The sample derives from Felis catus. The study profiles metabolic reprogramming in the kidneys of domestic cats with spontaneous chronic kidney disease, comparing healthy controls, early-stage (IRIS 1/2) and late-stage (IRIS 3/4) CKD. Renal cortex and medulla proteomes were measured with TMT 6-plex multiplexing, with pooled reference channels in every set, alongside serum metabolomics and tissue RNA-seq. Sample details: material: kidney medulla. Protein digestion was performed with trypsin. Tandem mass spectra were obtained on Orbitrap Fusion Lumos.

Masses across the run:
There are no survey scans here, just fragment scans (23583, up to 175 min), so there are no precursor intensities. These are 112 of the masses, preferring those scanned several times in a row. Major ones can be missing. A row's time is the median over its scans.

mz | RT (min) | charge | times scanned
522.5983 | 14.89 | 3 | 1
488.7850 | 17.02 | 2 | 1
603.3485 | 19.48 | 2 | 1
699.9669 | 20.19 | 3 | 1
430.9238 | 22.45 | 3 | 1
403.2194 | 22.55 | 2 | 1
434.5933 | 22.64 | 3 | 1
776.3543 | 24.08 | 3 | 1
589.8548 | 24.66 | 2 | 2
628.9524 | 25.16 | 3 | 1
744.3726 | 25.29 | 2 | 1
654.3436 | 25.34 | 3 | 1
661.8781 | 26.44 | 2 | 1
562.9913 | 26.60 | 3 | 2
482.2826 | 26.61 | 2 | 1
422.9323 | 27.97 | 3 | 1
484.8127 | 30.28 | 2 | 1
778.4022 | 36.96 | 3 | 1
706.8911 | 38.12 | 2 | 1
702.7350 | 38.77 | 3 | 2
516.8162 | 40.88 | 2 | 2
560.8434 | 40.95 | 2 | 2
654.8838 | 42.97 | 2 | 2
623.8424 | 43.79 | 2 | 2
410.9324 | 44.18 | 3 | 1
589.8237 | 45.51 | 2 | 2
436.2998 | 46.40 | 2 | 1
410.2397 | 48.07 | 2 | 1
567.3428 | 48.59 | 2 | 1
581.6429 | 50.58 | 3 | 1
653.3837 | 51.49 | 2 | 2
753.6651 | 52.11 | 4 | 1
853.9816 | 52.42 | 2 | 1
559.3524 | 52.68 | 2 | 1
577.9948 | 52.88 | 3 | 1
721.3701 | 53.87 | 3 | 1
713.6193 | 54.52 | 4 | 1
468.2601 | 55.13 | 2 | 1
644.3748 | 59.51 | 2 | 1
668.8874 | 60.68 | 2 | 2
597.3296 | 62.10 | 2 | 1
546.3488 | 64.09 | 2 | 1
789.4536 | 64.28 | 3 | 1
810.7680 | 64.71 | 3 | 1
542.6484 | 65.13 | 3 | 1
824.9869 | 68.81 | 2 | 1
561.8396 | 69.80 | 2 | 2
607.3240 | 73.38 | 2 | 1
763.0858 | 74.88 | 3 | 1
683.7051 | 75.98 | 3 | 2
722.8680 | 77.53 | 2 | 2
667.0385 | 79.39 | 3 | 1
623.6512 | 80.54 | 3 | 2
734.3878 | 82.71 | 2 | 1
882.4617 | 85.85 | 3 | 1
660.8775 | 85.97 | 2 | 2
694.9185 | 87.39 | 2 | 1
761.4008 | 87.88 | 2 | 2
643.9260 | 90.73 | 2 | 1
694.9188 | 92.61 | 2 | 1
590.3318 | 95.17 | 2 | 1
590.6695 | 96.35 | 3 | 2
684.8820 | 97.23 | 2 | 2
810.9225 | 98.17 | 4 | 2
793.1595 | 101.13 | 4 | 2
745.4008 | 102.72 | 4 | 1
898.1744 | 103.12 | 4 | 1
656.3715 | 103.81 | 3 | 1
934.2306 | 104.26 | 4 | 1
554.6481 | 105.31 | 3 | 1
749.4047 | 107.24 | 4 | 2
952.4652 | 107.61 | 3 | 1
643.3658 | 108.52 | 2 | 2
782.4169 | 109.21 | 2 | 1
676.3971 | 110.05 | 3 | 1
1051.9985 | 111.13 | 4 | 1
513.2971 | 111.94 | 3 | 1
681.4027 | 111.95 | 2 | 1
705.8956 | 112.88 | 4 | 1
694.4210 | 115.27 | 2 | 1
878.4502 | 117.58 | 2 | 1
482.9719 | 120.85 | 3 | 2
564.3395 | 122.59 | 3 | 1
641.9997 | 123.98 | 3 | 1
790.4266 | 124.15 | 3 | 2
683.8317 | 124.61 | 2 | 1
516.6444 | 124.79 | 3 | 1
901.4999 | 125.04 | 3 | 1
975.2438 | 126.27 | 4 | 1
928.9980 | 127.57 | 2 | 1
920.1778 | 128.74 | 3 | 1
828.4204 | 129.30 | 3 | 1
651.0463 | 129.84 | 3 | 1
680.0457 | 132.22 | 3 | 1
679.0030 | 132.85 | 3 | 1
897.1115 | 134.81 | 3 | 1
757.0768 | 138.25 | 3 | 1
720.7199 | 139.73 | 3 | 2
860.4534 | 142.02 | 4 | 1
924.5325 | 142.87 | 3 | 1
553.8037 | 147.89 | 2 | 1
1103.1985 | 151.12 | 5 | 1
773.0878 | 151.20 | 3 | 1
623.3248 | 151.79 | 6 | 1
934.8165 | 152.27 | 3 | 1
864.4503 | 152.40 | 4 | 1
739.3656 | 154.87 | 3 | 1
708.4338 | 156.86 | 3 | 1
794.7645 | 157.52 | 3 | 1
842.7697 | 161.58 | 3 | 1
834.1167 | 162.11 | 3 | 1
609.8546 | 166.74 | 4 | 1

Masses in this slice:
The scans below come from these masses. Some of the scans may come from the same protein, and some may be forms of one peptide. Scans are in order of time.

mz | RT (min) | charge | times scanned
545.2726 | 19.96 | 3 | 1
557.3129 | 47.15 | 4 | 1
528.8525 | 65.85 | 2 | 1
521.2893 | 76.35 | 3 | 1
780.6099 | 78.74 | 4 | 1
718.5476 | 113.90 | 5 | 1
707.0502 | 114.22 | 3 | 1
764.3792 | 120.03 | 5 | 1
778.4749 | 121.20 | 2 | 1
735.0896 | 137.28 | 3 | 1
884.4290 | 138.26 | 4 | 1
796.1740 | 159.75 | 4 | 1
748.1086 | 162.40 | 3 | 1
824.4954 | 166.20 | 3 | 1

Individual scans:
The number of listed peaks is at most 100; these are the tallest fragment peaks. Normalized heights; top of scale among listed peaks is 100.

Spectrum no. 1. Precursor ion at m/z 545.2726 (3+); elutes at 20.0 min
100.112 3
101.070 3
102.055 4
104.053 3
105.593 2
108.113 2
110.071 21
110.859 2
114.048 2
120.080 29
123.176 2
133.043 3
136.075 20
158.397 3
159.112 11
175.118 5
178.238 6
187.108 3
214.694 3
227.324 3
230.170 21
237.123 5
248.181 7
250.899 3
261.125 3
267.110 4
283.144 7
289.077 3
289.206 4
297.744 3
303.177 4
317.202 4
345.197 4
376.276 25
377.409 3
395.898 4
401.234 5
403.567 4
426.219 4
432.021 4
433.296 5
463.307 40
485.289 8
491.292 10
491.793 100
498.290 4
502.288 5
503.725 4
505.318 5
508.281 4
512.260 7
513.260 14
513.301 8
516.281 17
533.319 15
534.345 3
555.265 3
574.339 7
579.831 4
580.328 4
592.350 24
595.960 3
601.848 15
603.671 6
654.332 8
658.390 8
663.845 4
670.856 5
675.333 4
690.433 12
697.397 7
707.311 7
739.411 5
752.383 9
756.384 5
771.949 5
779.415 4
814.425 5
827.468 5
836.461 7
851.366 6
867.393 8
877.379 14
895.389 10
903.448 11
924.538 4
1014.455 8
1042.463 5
Peaks accounted for: 102.055 imm(E) | 120.080 imm(F) | 136.075 imm(Y) | 230.170 tag ion | 237.123 a2 | 376.276 y1 | 463.307 y2 | 574.339 y3-H2O | 592.350 y3 | 707.311 b6 | 739.411 y4 | 867.393 a8 | 877.379 b8-H2O | 895.389 b8 | 1042.463 b9
Candidate: TYNRGDSTFESK[TMT6plex] (prob. 80%)

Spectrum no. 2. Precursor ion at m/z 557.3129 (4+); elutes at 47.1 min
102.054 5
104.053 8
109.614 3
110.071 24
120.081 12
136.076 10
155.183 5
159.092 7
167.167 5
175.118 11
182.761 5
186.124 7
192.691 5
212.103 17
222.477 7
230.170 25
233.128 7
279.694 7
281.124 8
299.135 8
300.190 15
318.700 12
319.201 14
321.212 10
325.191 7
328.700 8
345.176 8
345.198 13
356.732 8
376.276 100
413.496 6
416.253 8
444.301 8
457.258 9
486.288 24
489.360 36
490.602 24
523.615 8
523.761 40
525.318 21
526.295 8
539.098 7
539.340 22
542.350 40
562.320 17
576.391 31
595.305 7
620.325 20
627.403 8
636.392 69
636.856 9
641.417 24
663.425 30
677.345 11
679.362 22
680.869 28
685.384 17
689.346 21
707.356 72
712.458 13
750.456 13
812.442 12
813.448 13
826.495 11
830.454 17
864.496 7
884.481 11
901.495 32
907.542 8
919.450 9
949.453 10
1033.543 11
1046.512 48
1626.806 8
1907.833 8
Peaks accounted for: 110.071 imm(H) | 175.118 y1 | 230.170 tag ion | 523.761 y9++ | 525.318 b3-NH3 | 542.350 b3 | 562.320 y4 | 641.417 b4 | 677.345 y5 | 712.458 b5 | 826.495 b6 | 901.495 b16++ | 907.542 b7-H2O | 949.453 y8 | 1046.512 y9
Candidate: [TMT6plex]-VVNVANVGVVPSGQDHIHR (prob. 99%)

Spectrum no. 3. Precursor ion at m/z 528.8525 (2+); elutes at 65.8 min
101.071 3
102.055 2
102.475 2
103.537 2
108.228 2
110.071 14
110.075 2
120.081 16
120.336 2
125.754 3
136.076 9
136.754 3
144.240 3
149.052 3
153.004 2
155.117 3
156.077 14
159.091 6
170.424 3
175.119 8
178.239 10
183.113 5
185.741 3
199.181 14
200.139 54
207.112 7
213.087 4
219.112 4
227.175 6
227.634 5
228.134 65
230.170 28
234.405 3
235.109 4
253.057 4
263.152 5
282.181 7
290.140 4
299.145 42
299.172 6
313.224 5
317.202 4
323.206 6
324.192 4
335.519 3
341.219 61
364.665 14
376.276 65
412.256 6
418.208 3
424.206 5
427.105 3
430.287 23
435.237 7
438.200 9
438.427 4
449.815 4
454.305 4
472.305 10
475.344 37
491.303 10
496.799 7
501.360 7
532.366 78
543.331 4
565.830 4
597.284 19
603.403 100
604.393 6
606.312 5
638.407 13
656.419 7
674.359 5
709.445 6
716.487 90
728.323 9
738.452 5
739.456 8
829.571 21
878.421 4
Peaks accounted for: 199.181 internal-LI-CO | 200.139 a2 | 227.175 internal-LI | 228.134 b2 | 230.170 tag ion | 313.224 a3 | 323.206 b3-H2O | 324.192 b3-NH3 | 341.219 b3 | 376.276 y1 | 454.305 b4 | 475.344 y2 | 532.366 y3 | 603.403 y4 | 716.487 y5 | 829.571 y6
Candidate: NLILAGVK[TMT6plex] (prob. 99%)

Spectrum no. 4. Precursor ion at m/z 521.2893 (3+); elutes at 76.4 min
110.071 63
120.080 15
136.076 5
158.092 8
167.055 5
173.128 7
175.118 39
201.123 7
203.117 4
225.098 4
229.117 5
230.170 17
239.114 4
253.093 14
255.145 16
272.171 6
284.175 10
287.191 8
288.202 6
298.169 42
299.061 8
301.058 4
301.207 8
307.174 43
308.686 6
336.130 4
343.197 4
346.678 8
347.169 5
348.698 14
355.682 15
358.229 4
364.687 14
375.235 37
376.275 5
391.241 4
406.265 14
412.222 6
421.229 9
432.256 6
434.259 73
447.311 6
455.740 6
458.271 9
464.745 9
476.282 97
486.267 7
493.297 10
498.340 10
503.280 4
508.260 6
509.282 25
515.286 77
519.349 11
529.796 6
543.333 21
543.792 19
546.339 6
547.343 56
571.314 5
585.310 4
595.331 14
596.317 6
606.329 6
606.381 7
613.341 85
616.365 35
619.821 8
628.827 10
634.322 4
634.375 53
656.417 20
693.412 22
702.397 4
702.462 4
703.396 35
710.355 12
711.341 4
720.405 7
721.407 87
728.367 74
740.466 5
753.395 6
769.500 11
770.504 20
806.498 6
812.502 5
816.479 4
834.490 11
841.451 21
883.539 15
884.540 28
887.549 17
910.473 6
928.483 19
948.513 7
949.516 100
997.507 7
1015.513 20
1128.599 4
Peaks accounted for: none
Candidate: no reliable match
Several fragments fit a peptide of similar m/z: [TMT6plex]-ALEIIPR (2+), giving 175.118 y1 | 272.171 y2 | 498.340 y4 | 543.333 b3 | 656.417 b4 | 740.466 y6 | 769.500 b5

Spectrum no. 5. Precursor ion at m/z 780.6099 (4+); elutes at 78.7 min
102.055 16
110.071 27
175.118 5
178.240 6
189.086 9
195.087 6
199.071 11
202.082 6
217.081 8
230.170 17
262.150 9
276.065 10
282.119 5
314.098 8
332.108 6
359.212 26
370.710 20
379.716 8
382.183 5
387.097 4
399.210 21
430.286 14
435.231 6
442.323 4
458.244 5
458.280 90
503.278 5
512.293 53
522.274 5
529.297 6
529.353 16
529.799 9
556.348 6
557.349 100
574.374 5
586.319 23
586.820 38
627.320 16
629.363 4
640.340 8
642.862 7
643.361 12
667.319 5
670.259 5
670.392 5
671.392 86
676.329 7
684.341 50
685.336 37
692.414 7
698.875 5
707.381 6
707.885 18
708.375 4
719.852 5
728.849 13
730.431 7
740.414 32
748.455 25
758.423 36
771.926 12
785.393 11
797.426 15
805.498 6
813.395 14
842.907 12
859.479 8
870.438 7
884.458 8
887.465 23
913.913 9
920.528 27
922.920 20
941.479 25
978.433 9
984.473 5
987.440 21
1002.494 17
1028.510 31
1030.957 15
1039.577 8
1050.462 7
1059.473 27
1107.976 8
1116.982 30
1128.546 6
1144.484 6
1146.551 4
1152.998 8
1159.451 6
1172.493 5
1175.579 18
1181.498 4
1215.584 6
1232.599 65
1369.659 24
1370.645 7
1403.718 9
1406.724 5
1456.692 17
Peaks accounted for: 102.055 imm(E) | 110.071 imm(H) | 175.118 y1 | 189.086 internal-SE-CO | 199.071 internal-SE-H2O | 202.082 internal-NS | 217.081 internal-SE | 230.170 tag ion | 262.150 y2 | 276.065 internal-DC[Carbamidomethyl] | 314.098 internal-SED-H2O | 332.108 internal-SED | 359.212 b1 | 382.183 y3-NH3 | 399.210 y3 | 430.286 a2 | 458.280 b2 | 512.293 y4 | 529.353 a3 | 557.349 b3 | 627.320 y5 | 667.319 y6-NH3 | 671.392 b4 | 684.341 y6 | 730.431 a5 | 740.414 b5-H2O | 758.423 b5 | 797.426 y7 | 870.438 b6-NH3 | 884.458 y8 | 887.465 b6 | 941.479 y9 | 978.433 y18-H2O++ | 984.473 b7-H2O | 987.440 y18++ | 1002.494 b7 | 1028.510 y10 | 1030.957 y19++ | 1050.462 y20-H2O++ | 1059.473 y20++ | 1107.976 y21-H2O++ | 1116.982 y21++ | 1146.551 b9 | 1152.998 b20-H2O++ | 1172.493 y22-H2O++ | 1175.579 y11 | 1181.498 y22++
Candidate: [TMT6plex]-EVVNSEDGSDC[Carbamidomethyl]DLSHAFSGSLGDLHSR (prob. 99%)

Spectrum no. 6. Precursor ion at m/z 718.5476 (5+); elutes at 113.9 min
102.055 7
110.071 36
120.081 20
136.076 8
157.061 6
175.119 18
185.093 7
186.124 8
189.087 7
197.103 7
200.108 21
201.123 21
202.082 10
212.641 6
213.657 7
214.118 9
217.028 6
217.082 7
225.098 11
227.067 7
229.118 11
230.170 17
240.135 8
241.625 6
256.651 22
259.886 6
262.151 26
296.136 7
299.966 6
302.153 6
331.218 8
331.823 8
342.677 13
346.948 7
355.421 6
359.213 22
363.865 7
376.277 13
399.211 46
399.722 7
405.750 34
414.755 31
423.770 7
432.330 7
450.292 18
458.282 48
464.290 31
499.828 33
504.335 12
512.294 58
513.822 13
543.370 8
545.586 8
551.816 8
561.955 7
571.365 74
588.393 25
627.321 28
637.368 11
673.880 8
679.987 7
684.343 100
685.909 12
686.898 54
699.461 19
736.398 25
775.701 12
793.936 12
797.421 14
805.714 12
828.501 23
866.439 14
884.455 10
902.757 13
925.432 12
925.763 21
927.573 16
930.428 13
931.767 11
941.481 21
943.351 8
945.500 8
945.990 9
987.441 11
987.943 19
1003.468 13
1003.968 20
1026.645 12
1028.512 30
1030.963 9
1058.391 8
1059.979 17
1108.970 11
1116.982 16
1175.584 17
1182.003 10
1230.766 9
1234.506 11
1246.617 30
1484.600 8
Relative to scan 5, the neutral mass is about 469.29 Da heavier. The peaks in common include that scan's y7, y8, y9, y10, y11, y18++, y19++ and y21++. Moved by the same mass: that scan's b1 to 828.501 (b5 here), b2 to 927.573 (b6 here), b3 to 1026.645 (b7 here).
Peaks accounted for: 102.055 a1 | 110.071 imm(H) | 120.081 imm(F) | 175.119 y1 | 186.124 internal-VN-CO | 189.087 internal-SE-CO | 197.103 internal-SH-CO | 200.108 y3++ | 201.123 a2 | 202.082 internal-NS | 214.118 internal-VN | 217.082 internal-SE | 225.098 internal-SH | 229.118 b2 | 230.170 tag ion | 256.651 y4++ | 262.151 y2 | 296.136 internal-SHA | 342.677 y6++ | 399.211 y3 | 405.750 b5-H2O++ | 414.755 b5++ | 464.290 b6++ | 512.294 y4 | 513.822 b7++ | 627.321 y5 | 684.343 y6 | 699.461 b4 | 736.398 b11++ | 797.421 y7 | 828.501 b5 | 884.455 y8 | 927.573 b6 | 941.481 y9 | 987.441 y18++ | 987.943 y18++ isotope | 1003.468 b16++ | 1003.968 b16++ isotope | 1026.645 b7 | 1028.512 y10 | 1030.963 y19++ | 1116.982 y21++ | 1175.584 y11 | 1246.617 y12
Candidate: EVIK[TMT6plex]EVVNSEDGSDC[Carbamidomethyl]DLSHAFSGSLGDLHSR (prob. 98%)

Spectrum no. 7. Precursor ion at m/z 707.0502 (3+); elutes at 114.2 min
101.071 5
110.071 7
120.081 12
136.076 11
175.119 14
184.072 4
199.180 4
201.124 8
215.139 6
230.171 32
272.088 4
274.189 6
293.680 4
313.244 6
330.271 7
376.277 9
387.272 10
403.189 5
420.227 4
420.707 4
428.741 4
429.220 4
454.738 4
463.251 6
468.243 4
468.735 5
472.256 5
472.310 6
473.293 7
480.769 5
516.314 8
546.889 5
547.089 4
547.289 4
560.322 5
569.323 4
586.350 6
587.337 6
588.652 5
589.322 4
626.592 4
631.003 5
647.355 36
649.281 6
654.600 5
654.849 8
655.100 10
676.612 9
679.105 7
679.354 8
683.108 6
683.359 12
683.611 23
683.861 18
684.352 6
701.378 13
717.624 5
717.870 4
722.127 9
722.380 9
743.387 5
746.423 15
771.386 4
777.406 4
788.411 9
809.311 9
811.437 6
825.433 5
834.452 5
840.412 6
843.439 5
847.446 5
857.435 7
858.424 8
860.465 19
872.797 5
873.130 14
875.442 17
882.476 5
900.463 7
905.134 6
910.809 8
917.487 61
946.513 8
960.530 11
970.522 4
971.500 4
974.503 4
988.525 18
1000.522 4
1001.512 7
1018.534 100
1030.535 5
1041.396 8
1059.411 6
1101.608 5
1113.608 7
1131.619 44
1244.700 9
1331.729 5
Peaks accounted for: 175.119 y1 | 201.124 internal-SL | 215.139 internal-LT | 230.171 tag ion | 274.189 y2 | 293.680 b3++ | 387.272 y3 | 429.220 b6-H2O++ | 472.310 internal-NK[TMT6plex] | 473.293 internal-K[TMT6plex]D | 516.314 y4 | 560.322 internal-K[TMT6plex]DS | 569.323 b3-NH3 | 586.350 b3 | 587.337 internal-NK[TMT6plex]D | 647.355 y5 | 684.352 b4-NH3 | 701.378 b4 | 746.423 y6 | 771.386 b5-NH3 | 788.411 b5 | 843.439 y7-NH3 | 847.446 a6 | 857.435 b6-H2O | 860.465 y7 | 875.442 b6 | 900.463 y8-NH3 | 917.487 y8 | 960.530 a7 | 970.522 b7-H2O | 971.500 b7-NH3 | 988.525 b7 | 1000.522 y9-H2O | 1001.512 y9-NH3 | 1018.534 y9 | 1101.608 b8 | 1113.608 y10-H2O | 1131.619 y10 | 1244.700 y11 | 1331.729 y12
Candidate: NNK[TMT6plex]DSSLLTGNVMELVR (prob. 99%)

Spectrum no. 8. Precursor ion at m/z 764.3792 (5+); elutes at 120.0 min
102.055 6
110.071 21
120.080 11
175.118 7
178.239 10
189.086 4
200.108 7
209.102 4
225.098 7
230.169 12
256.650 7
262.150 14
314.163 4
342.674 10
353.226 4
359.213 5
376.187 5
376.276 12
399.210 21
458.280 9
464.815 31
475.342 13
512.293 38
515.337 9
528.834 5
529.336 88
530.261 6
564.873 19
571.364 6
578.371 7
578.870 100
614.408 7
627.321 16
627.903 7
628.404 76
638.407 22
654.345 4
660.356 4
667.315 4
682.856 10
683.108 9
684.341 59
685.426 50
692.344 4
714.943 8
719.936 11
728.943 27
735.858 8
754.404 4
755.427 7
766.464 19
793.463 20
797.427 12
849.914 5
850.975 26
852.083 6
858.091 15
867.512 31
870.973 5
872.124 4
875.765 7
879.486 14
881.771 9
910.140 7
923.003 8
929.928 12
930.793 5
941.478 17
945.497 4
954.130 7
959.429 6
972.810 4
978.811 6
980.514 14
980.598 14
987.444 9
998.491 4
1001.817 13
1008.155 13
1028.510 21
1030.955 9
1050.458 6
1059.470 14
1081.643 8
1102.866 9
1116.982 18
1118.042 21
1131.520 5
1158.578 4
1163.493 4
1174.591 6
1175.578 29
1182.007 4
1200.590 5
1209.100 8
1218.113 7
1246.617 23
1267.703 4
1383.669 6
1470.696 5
Against scan 6, this peptide measures about 229.16 Da heavier. The peaks in common include scan 6's y7, y9, y10, y11, y12, y18++, y19++ and y21++. Shifted by that mass, divided by the ion's charge: scan 6's b2 to 458.280, b5++ to 529.336, b6++ to 578.870, b7++ to 628.404, b11++ to 850.975.
Peaks accounted for: 102.055 imm(E) | 110.071 imm(H) | 120.080 imm(F) | 175.118 y1 | 200.108 y3++ | 209.102 internal-HA | 225.098 internal-SH | 230.169 tag ion | 256.650 y4++ | 262.150 y2 | 314.163 y5++ | 342.674 y6++ | 359.213 b1 | 399.210 y3 | 458.280 b2 | 464.815 b4++ | 512.293 y4 | 529.336 b5++ | 571.364 b3 | 578.870 b6++ | 627.321 y5 | 628.404 b7++ | 667.315 y6-NH3 | 684.341 y6 | 685.426 b8++ | 692.344 y13++ | 719.936 b9-H2O++ | 728.943 b9++ | 735.858 y14++ | 793.463 b10++ | 797.427 y7 | 849.914 y16++ | 850.975 b11++ | 858.091 b19+++ | 870.973 b12-NH3++ | 879.486 b12++ | 881.771 b20+++ | 923.003 b13++ | 929.928 y17++ | 930.793 b21+++ | 941.478 y9 | 978.811 b23+++ | 980.514 b14++ | 987.444 y18++ | 1028.510 y10 | 1030.955 y19++ | 1050.458 y20-H2O++ | 1059.470 y20++ | 1102.866 b27+++ | 1116.982 y21++ | 1118.042 b16++ | 1174.591 b17++ | 1175.578 y11 | 1209.100 b18-H2O++ | 1218.113 b18++ | 1246.617 y12 | 1383.669 y13 | 1470.696 y14
Candidate: [TMT6plex]-EVIK[TMT6plex]EVVNSEDGSDC[Carbamidomethyl]DLSHAFSGSLGDLHSR (prob. 99%)

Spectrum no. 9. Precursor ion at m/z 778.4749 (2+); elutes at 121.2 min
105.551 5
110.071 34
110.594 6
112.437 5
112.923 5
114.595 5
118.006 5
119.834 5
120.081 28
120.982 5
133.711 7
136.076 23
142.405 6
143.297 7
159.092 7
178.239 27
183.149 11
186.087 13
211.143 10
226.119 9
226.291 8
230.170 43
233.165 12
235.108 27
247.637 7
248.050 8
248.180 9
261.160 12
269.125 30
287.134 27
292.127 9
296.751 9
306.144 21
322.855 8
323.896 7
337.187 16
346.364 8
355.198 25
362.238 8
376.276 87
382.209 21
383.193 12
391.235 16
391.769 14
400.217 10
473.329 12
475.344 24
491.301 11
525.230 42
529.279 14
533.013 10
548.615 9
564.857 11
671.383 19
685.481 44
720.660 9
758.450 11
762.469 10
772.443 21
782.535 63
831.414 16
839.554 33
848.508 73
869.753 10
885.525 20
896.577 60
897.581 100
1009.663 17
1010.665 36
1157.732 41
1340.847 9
Peaks accounted for: 120.081 imm(F) | 186.087 b2 | 230.170 tag ion | 269.125 b3-H2O | 287.134 b3 | 376.276 y1 | 382.209 b4-H2O | 383.193 b4-NH3 | 400.217 b4 | 475.344 y2 | 529.279 b5-H2O | 685.481 y4 | 782.535 y5 | 839.554 y6 | 896.577 y7 | 1009.663 y8
Candidate: QGTIFLGGPPLVK[TMT6plex] (prob. 99%)

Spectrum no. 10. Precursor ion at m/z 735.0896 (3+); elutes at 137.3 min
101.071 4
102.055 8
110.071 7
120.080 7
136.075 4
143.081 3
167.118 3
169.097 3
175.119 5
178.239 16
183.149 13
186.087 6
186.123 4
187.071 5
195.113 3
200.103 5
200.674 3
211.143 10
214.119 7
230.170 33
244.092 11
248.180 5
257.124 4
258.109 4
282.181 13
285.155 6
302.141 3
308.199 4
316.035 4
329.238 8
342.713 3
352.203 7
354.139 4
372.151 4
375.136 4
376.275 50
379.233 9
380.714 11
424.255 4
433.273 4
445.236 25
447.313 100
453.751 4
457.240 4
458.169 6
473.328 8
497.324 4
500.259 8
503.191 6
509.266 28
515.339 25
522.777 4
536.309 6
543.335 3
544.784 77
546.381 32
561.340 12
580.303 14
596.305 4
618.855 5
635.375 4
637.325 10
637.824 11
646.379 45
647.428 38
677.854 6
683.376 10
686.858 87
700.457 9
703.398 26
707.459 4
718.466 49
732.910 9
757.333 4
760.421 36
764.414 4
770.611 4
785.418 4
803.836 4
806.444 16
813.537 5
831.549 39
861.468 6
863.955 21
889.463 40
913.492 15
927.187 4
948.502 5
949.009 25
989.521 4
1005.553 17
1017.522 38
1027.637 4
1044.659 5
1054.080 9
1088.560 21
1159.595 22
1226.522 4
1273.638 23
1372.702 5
Peaks accounted for: 101.071 imm(Q) | 102.055 imm(E) | 143.081 internal-AA | 186.087 internal-AN | 186.123 internal-NV-CO | 187.071 internal-GE | 200.103 internal-QA | 214.119 internal-NV | 230.170 tag ion | 244.092 internal-GGE | 257.124 internal-AAN | 258.109 internal-EQ | 285.155 internal-ANV | 329.238 b1 | 372.151 internal-GGEQ | 376.275 y1 | 447.313 y2 | 497.324 b3-H2O | 515.339 b3 | 546.381 y3 | 646.379 b4 | 647.428 y4 | 700.457 y5-H2O | 703.398 b5 | 718.466 y5 | 760.421 b6 | 813.537 y6-H2O | 831.549 y6 | 861.468 a7 | 889.463 b7 | 989.521 a8 | 1017.522 b8 | 1027.637 y8-NH3 | 1044.659 y8 | 1088.560 b9 | 1159.595 b10 | 1273.638 b11 | 1372.702 b12
Candidate: [TMT6plex]-VSVMGGEQAANVLATVAK[TMT6plex] (prob. 99%)

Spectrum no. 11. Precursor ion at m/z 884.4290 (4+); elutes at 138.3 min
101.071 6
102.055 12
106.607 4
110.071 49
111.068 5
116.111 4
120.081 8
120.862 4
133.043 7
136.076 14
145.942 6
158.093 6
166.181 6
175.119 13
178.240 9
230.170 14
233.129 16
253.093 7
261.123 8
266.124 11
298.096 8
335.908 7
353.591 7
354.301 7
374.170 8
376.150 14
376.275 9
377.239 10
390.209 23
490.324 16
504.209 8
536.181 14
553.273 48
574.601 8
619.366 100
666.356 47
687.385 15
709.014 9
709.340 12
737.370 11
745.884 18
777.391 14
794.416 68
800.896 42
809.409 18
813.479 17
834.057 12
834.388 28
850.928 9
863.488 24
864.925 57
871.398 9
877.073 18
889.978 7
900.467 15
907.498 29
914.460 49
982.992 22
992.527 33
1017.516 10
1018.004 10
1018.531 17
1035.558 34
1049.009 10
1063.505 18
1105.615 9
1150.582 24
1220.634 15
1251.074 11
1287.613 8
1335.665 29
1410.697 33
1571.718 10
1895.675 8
Peaks accounted for: 101.071 imm(Q) | 102.055 imm(E) | 110.071 imm(H) | 120.081 imm(F) | 133.043 imm(C(cam)) | 136.076 imm(Y) | 158.093 y1-NH3 | 175.119 y1 | 230.170 tag ion | 233.129 internal-PY-CO | 253.093 internal-DH | 261.123 internal-PY | 266.124 internal-HQ | 298.096 internal-HC[Carbamidomethyl] | 374.170 internal-EPF | 376.150 internal-PYD | 377.239 b1 | 390.209 y4 | 490.324 b2 | 504.209 internal-PYDQ | 536.181 internal-C[Carbamidomethyl]PYD | 553.273 y5 | 619.366 b3 | 666.356 y6 | 777.391 y7-NH3 | 794.416 y7 | 800.896 b11++ | 834.057 b18+++ | 834.388 b18+++ isotope | 863.488 b5 | 864.925 b12++ | 907.498 y8 | 914.460 b13++ | 982.992 b14++ | 992.527 b6 | 1018.531 y9-NH3 | 1035.558 y9 | 1105.615 b7 | 1150.582 y10 | 1220.634 b8 | 1335.665 b9 | 1410.697 y12
Candidate: [TMT6plex]-FLEPFEIDDHQQVHC[Carbamidomethyl]PYDQLQIYASGR (prob. 99%)

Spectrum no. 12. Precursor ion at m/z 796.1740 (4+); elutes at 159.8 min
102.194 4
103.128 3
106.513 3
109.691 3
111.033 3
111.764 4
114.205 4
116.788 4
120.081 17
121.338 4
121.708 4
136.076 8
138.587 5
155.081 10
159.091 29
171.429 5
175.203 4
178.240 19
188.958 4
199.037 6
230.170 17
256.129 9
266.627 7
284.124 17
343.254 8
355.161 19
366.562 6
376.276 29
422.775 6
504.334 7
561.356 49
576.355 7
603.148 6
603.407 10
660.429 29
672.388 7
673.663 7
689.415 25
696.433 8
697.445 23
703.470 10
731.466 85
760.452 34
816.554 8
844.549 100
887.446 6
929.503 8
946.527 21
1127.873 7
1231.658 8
Peaks accounted for: 120.081 imm(F) | 155.081 internal-PG | 159.091 imm(W) | 230.170 tag ion | 284.124 internal-PGE | 343.254 b1 | 355.161 internal-PGEA | 376.276 y1 | 504.334 y2 | 561.356 y3 | 603.407 b3 | 660.429 b4 | 672.388 y4-NH3 | 689.415 y4 | 703.470 a5 | 731.466 b5 | 760.452 y5 | 816.554 a6 | 844.549 b6 | 929.503 y6-NH3 | 946.527 y6 | 1231.658 y9
Candidate: [TMT6plex]-LFLGALPGEASSASFC[Carbamidomethyl]LDGLWAQGQK[TMT6plex] (prob. 90%)

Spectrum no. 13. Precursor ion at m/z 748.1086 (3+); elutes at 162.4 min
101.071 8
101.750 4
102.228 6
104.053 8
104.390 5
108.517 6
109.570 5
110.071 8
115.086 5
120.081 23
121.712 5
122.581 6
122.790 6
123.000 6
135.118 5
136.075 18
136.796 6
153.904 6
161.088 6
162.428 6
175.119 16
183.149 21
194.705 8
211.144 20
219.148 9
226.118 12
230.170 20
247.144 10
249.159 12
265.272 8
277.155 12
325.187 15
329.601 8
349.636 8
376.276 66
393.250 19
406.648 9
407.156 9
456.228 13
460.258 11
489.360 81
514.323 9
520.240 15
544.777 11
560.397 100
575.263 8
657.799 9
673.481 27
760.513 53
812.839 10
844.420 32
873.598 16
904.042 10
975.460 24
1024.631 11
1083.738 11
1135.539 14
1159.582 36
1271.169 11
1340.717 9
Peaks accounted for: 101.071 imm(Q) | 104.053 imm(M) | 136.075 imm(Y) | 183.149 internal-PL-CO | 211.144 internal-PL | 226.118 internal-PQ | 230.170 tag ion | 249.159 a2 | 277.155 b2 | 325.187 internal-PQV | 376.276 y1 | 407.156 internal-YQD | 456.228 internal-PQVM | 489.360 y2 | 520.240 b4 | 560.397 y3 | 673.481 y4 | 760.513 y5 | 844.420 b7 | 873.598 y6 | 975.460 b8 | 1083.738 y8 | 1159.582 b10
Candidate: IYQDPQVMLAPLISIALK[TMT6plex] (prob. 99%)

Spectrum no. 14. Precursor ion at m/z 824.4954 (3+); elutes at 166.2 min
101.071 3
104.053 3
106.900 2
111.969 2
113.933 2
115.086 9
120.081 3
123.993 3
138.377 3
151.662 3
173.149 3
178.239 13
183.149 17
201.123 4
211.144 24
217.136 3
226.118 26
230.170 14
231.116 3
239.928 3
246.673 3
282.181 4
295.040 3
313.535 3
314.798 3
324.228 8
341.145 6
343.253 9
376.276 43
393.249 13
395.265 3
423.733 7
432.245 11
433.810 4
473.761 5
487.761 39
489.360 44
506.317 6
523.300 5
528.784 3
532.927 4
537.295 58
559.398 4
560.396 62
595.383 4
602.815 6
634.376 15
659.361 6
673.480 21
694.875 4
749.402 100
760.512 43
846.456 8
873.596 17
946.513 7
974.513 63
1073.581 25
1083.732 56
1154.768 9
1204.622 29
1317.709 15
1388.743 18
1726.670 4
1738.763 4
Relative to scan 13, the neutral mass is about 229.16 Da heavier. The peaks in common include that scan's y1, y2, y3, y4, y5, y6 and y8. Shifted by that mass: scan 13's b2 to 506.317, b4 to 749.402, b7 to 1073.581, b8 to 1204.622, b10 to 1388.743.
Peaks accounted for: 101.071 imm(Q) | 104.053 imm(M) | 183.149 internal-PL-CO | 201.123 internal-IS | 211.144 internal-PL | 226.118 internal-PQ | 230.170 tag ion | 231.116 internal-VM | 282.181 internal-LAP | 324.228 internal-PLI | 341.145 internal-QDP | 343.253 b1 | 376.276 y1 | 395.265 internal-LAPL | 489.360 y2 | 506.317 b2 | 560.396 y3 | 595.383 internal-PLISIA | 634.376 b3 | 673.480 y4 | 749.402 b4 | 760.512 y5 | 846.456 b5 | 873.596 y6 | 946.513 a6 | 974.513 b6 | 1073.581 b7 | 1083.732 y8 | 1154.768 y9 | 1204.622 b8 | 1317.709 b9 | 1388.743 b10
Candidate: [TMT6plex]-IYQDPQVMLAPLISIALK[TMT6plex] (prob. 99%)

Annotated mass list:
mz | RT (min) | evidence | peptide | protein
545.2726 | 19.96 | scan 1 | TYNRGDSTFESK[TMT6plex] (uncertain) | FGA, if the peptide is right
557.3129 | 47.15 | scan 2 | [TMT6plex]-VVNVANVGVVPSGQDHIHR | AP3B1
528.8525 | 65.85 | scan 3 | NLILAGVK[TMT6plex] | SAE1
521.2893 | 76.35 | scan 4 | unknown | -
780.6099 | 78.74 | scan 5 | [TMT6plex]-EVVNSEDGSDC[Carbamidomethyl]DLSHAFSGSLGDLHSR | FGA
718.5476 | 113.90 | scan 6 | EVIK[TMT6plex]EVVNSEDGSDC[Carbamidomethyl]DLSHAFSGSLGDLHSR | FGA
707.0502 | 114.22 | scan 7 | NNK[TMT6plex]DSSLLTGNVMELVR | FGA
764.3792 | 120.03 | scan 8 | [TMT6plex]-EVIK[TMT6plex]EVVNSEDGSDC[Carbamidomethyl]DLSHAFSGSLGDLHSR | FGA
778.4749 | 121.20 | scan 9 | QGTIFLGGPPLVK[TMT6plex] | a variant or close relative of MCCC2
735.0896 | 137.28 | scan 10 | [TMT6plex]-VSVMGGEQAANVLATVAK[TMT6plex] | MCCC2
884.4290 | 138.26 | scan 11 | [TMT6plex]-FLEPFEIDDHQQVHC[Carbamidomethyl]PYDQLQIYASGR | C1R
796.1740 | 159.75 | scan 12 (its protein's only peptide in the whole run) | [TMT6plex]-LFLGALPGEASSASFC[Carbamidomethyl]LDGLWAQGQK[TMT6plex] | SHBG (rests on one peptide)
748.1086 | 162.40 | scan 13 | IYQDPQVMLAPLISIALK[TMT6plex] | PGM1
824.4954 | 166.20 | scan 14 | [TMT6plex]-IYQDPQVMLAPLISIALK[TMT6plex] | PGM1

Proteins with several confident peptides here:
- Scans 5, 6, 7 and 8: 3 peptides of Fibrinogen alpha chain (FGA, A0ABI7Z0H7). These scans cover residues 98-114 and 521-551 of its 901 residues. Scan 1 may belong here too.
- Scans 9 and 10: 2 peptides of methylcrotonoyl-CoA carboxylase (MCCC2, A0ABI8ABF5) or of its close relatives.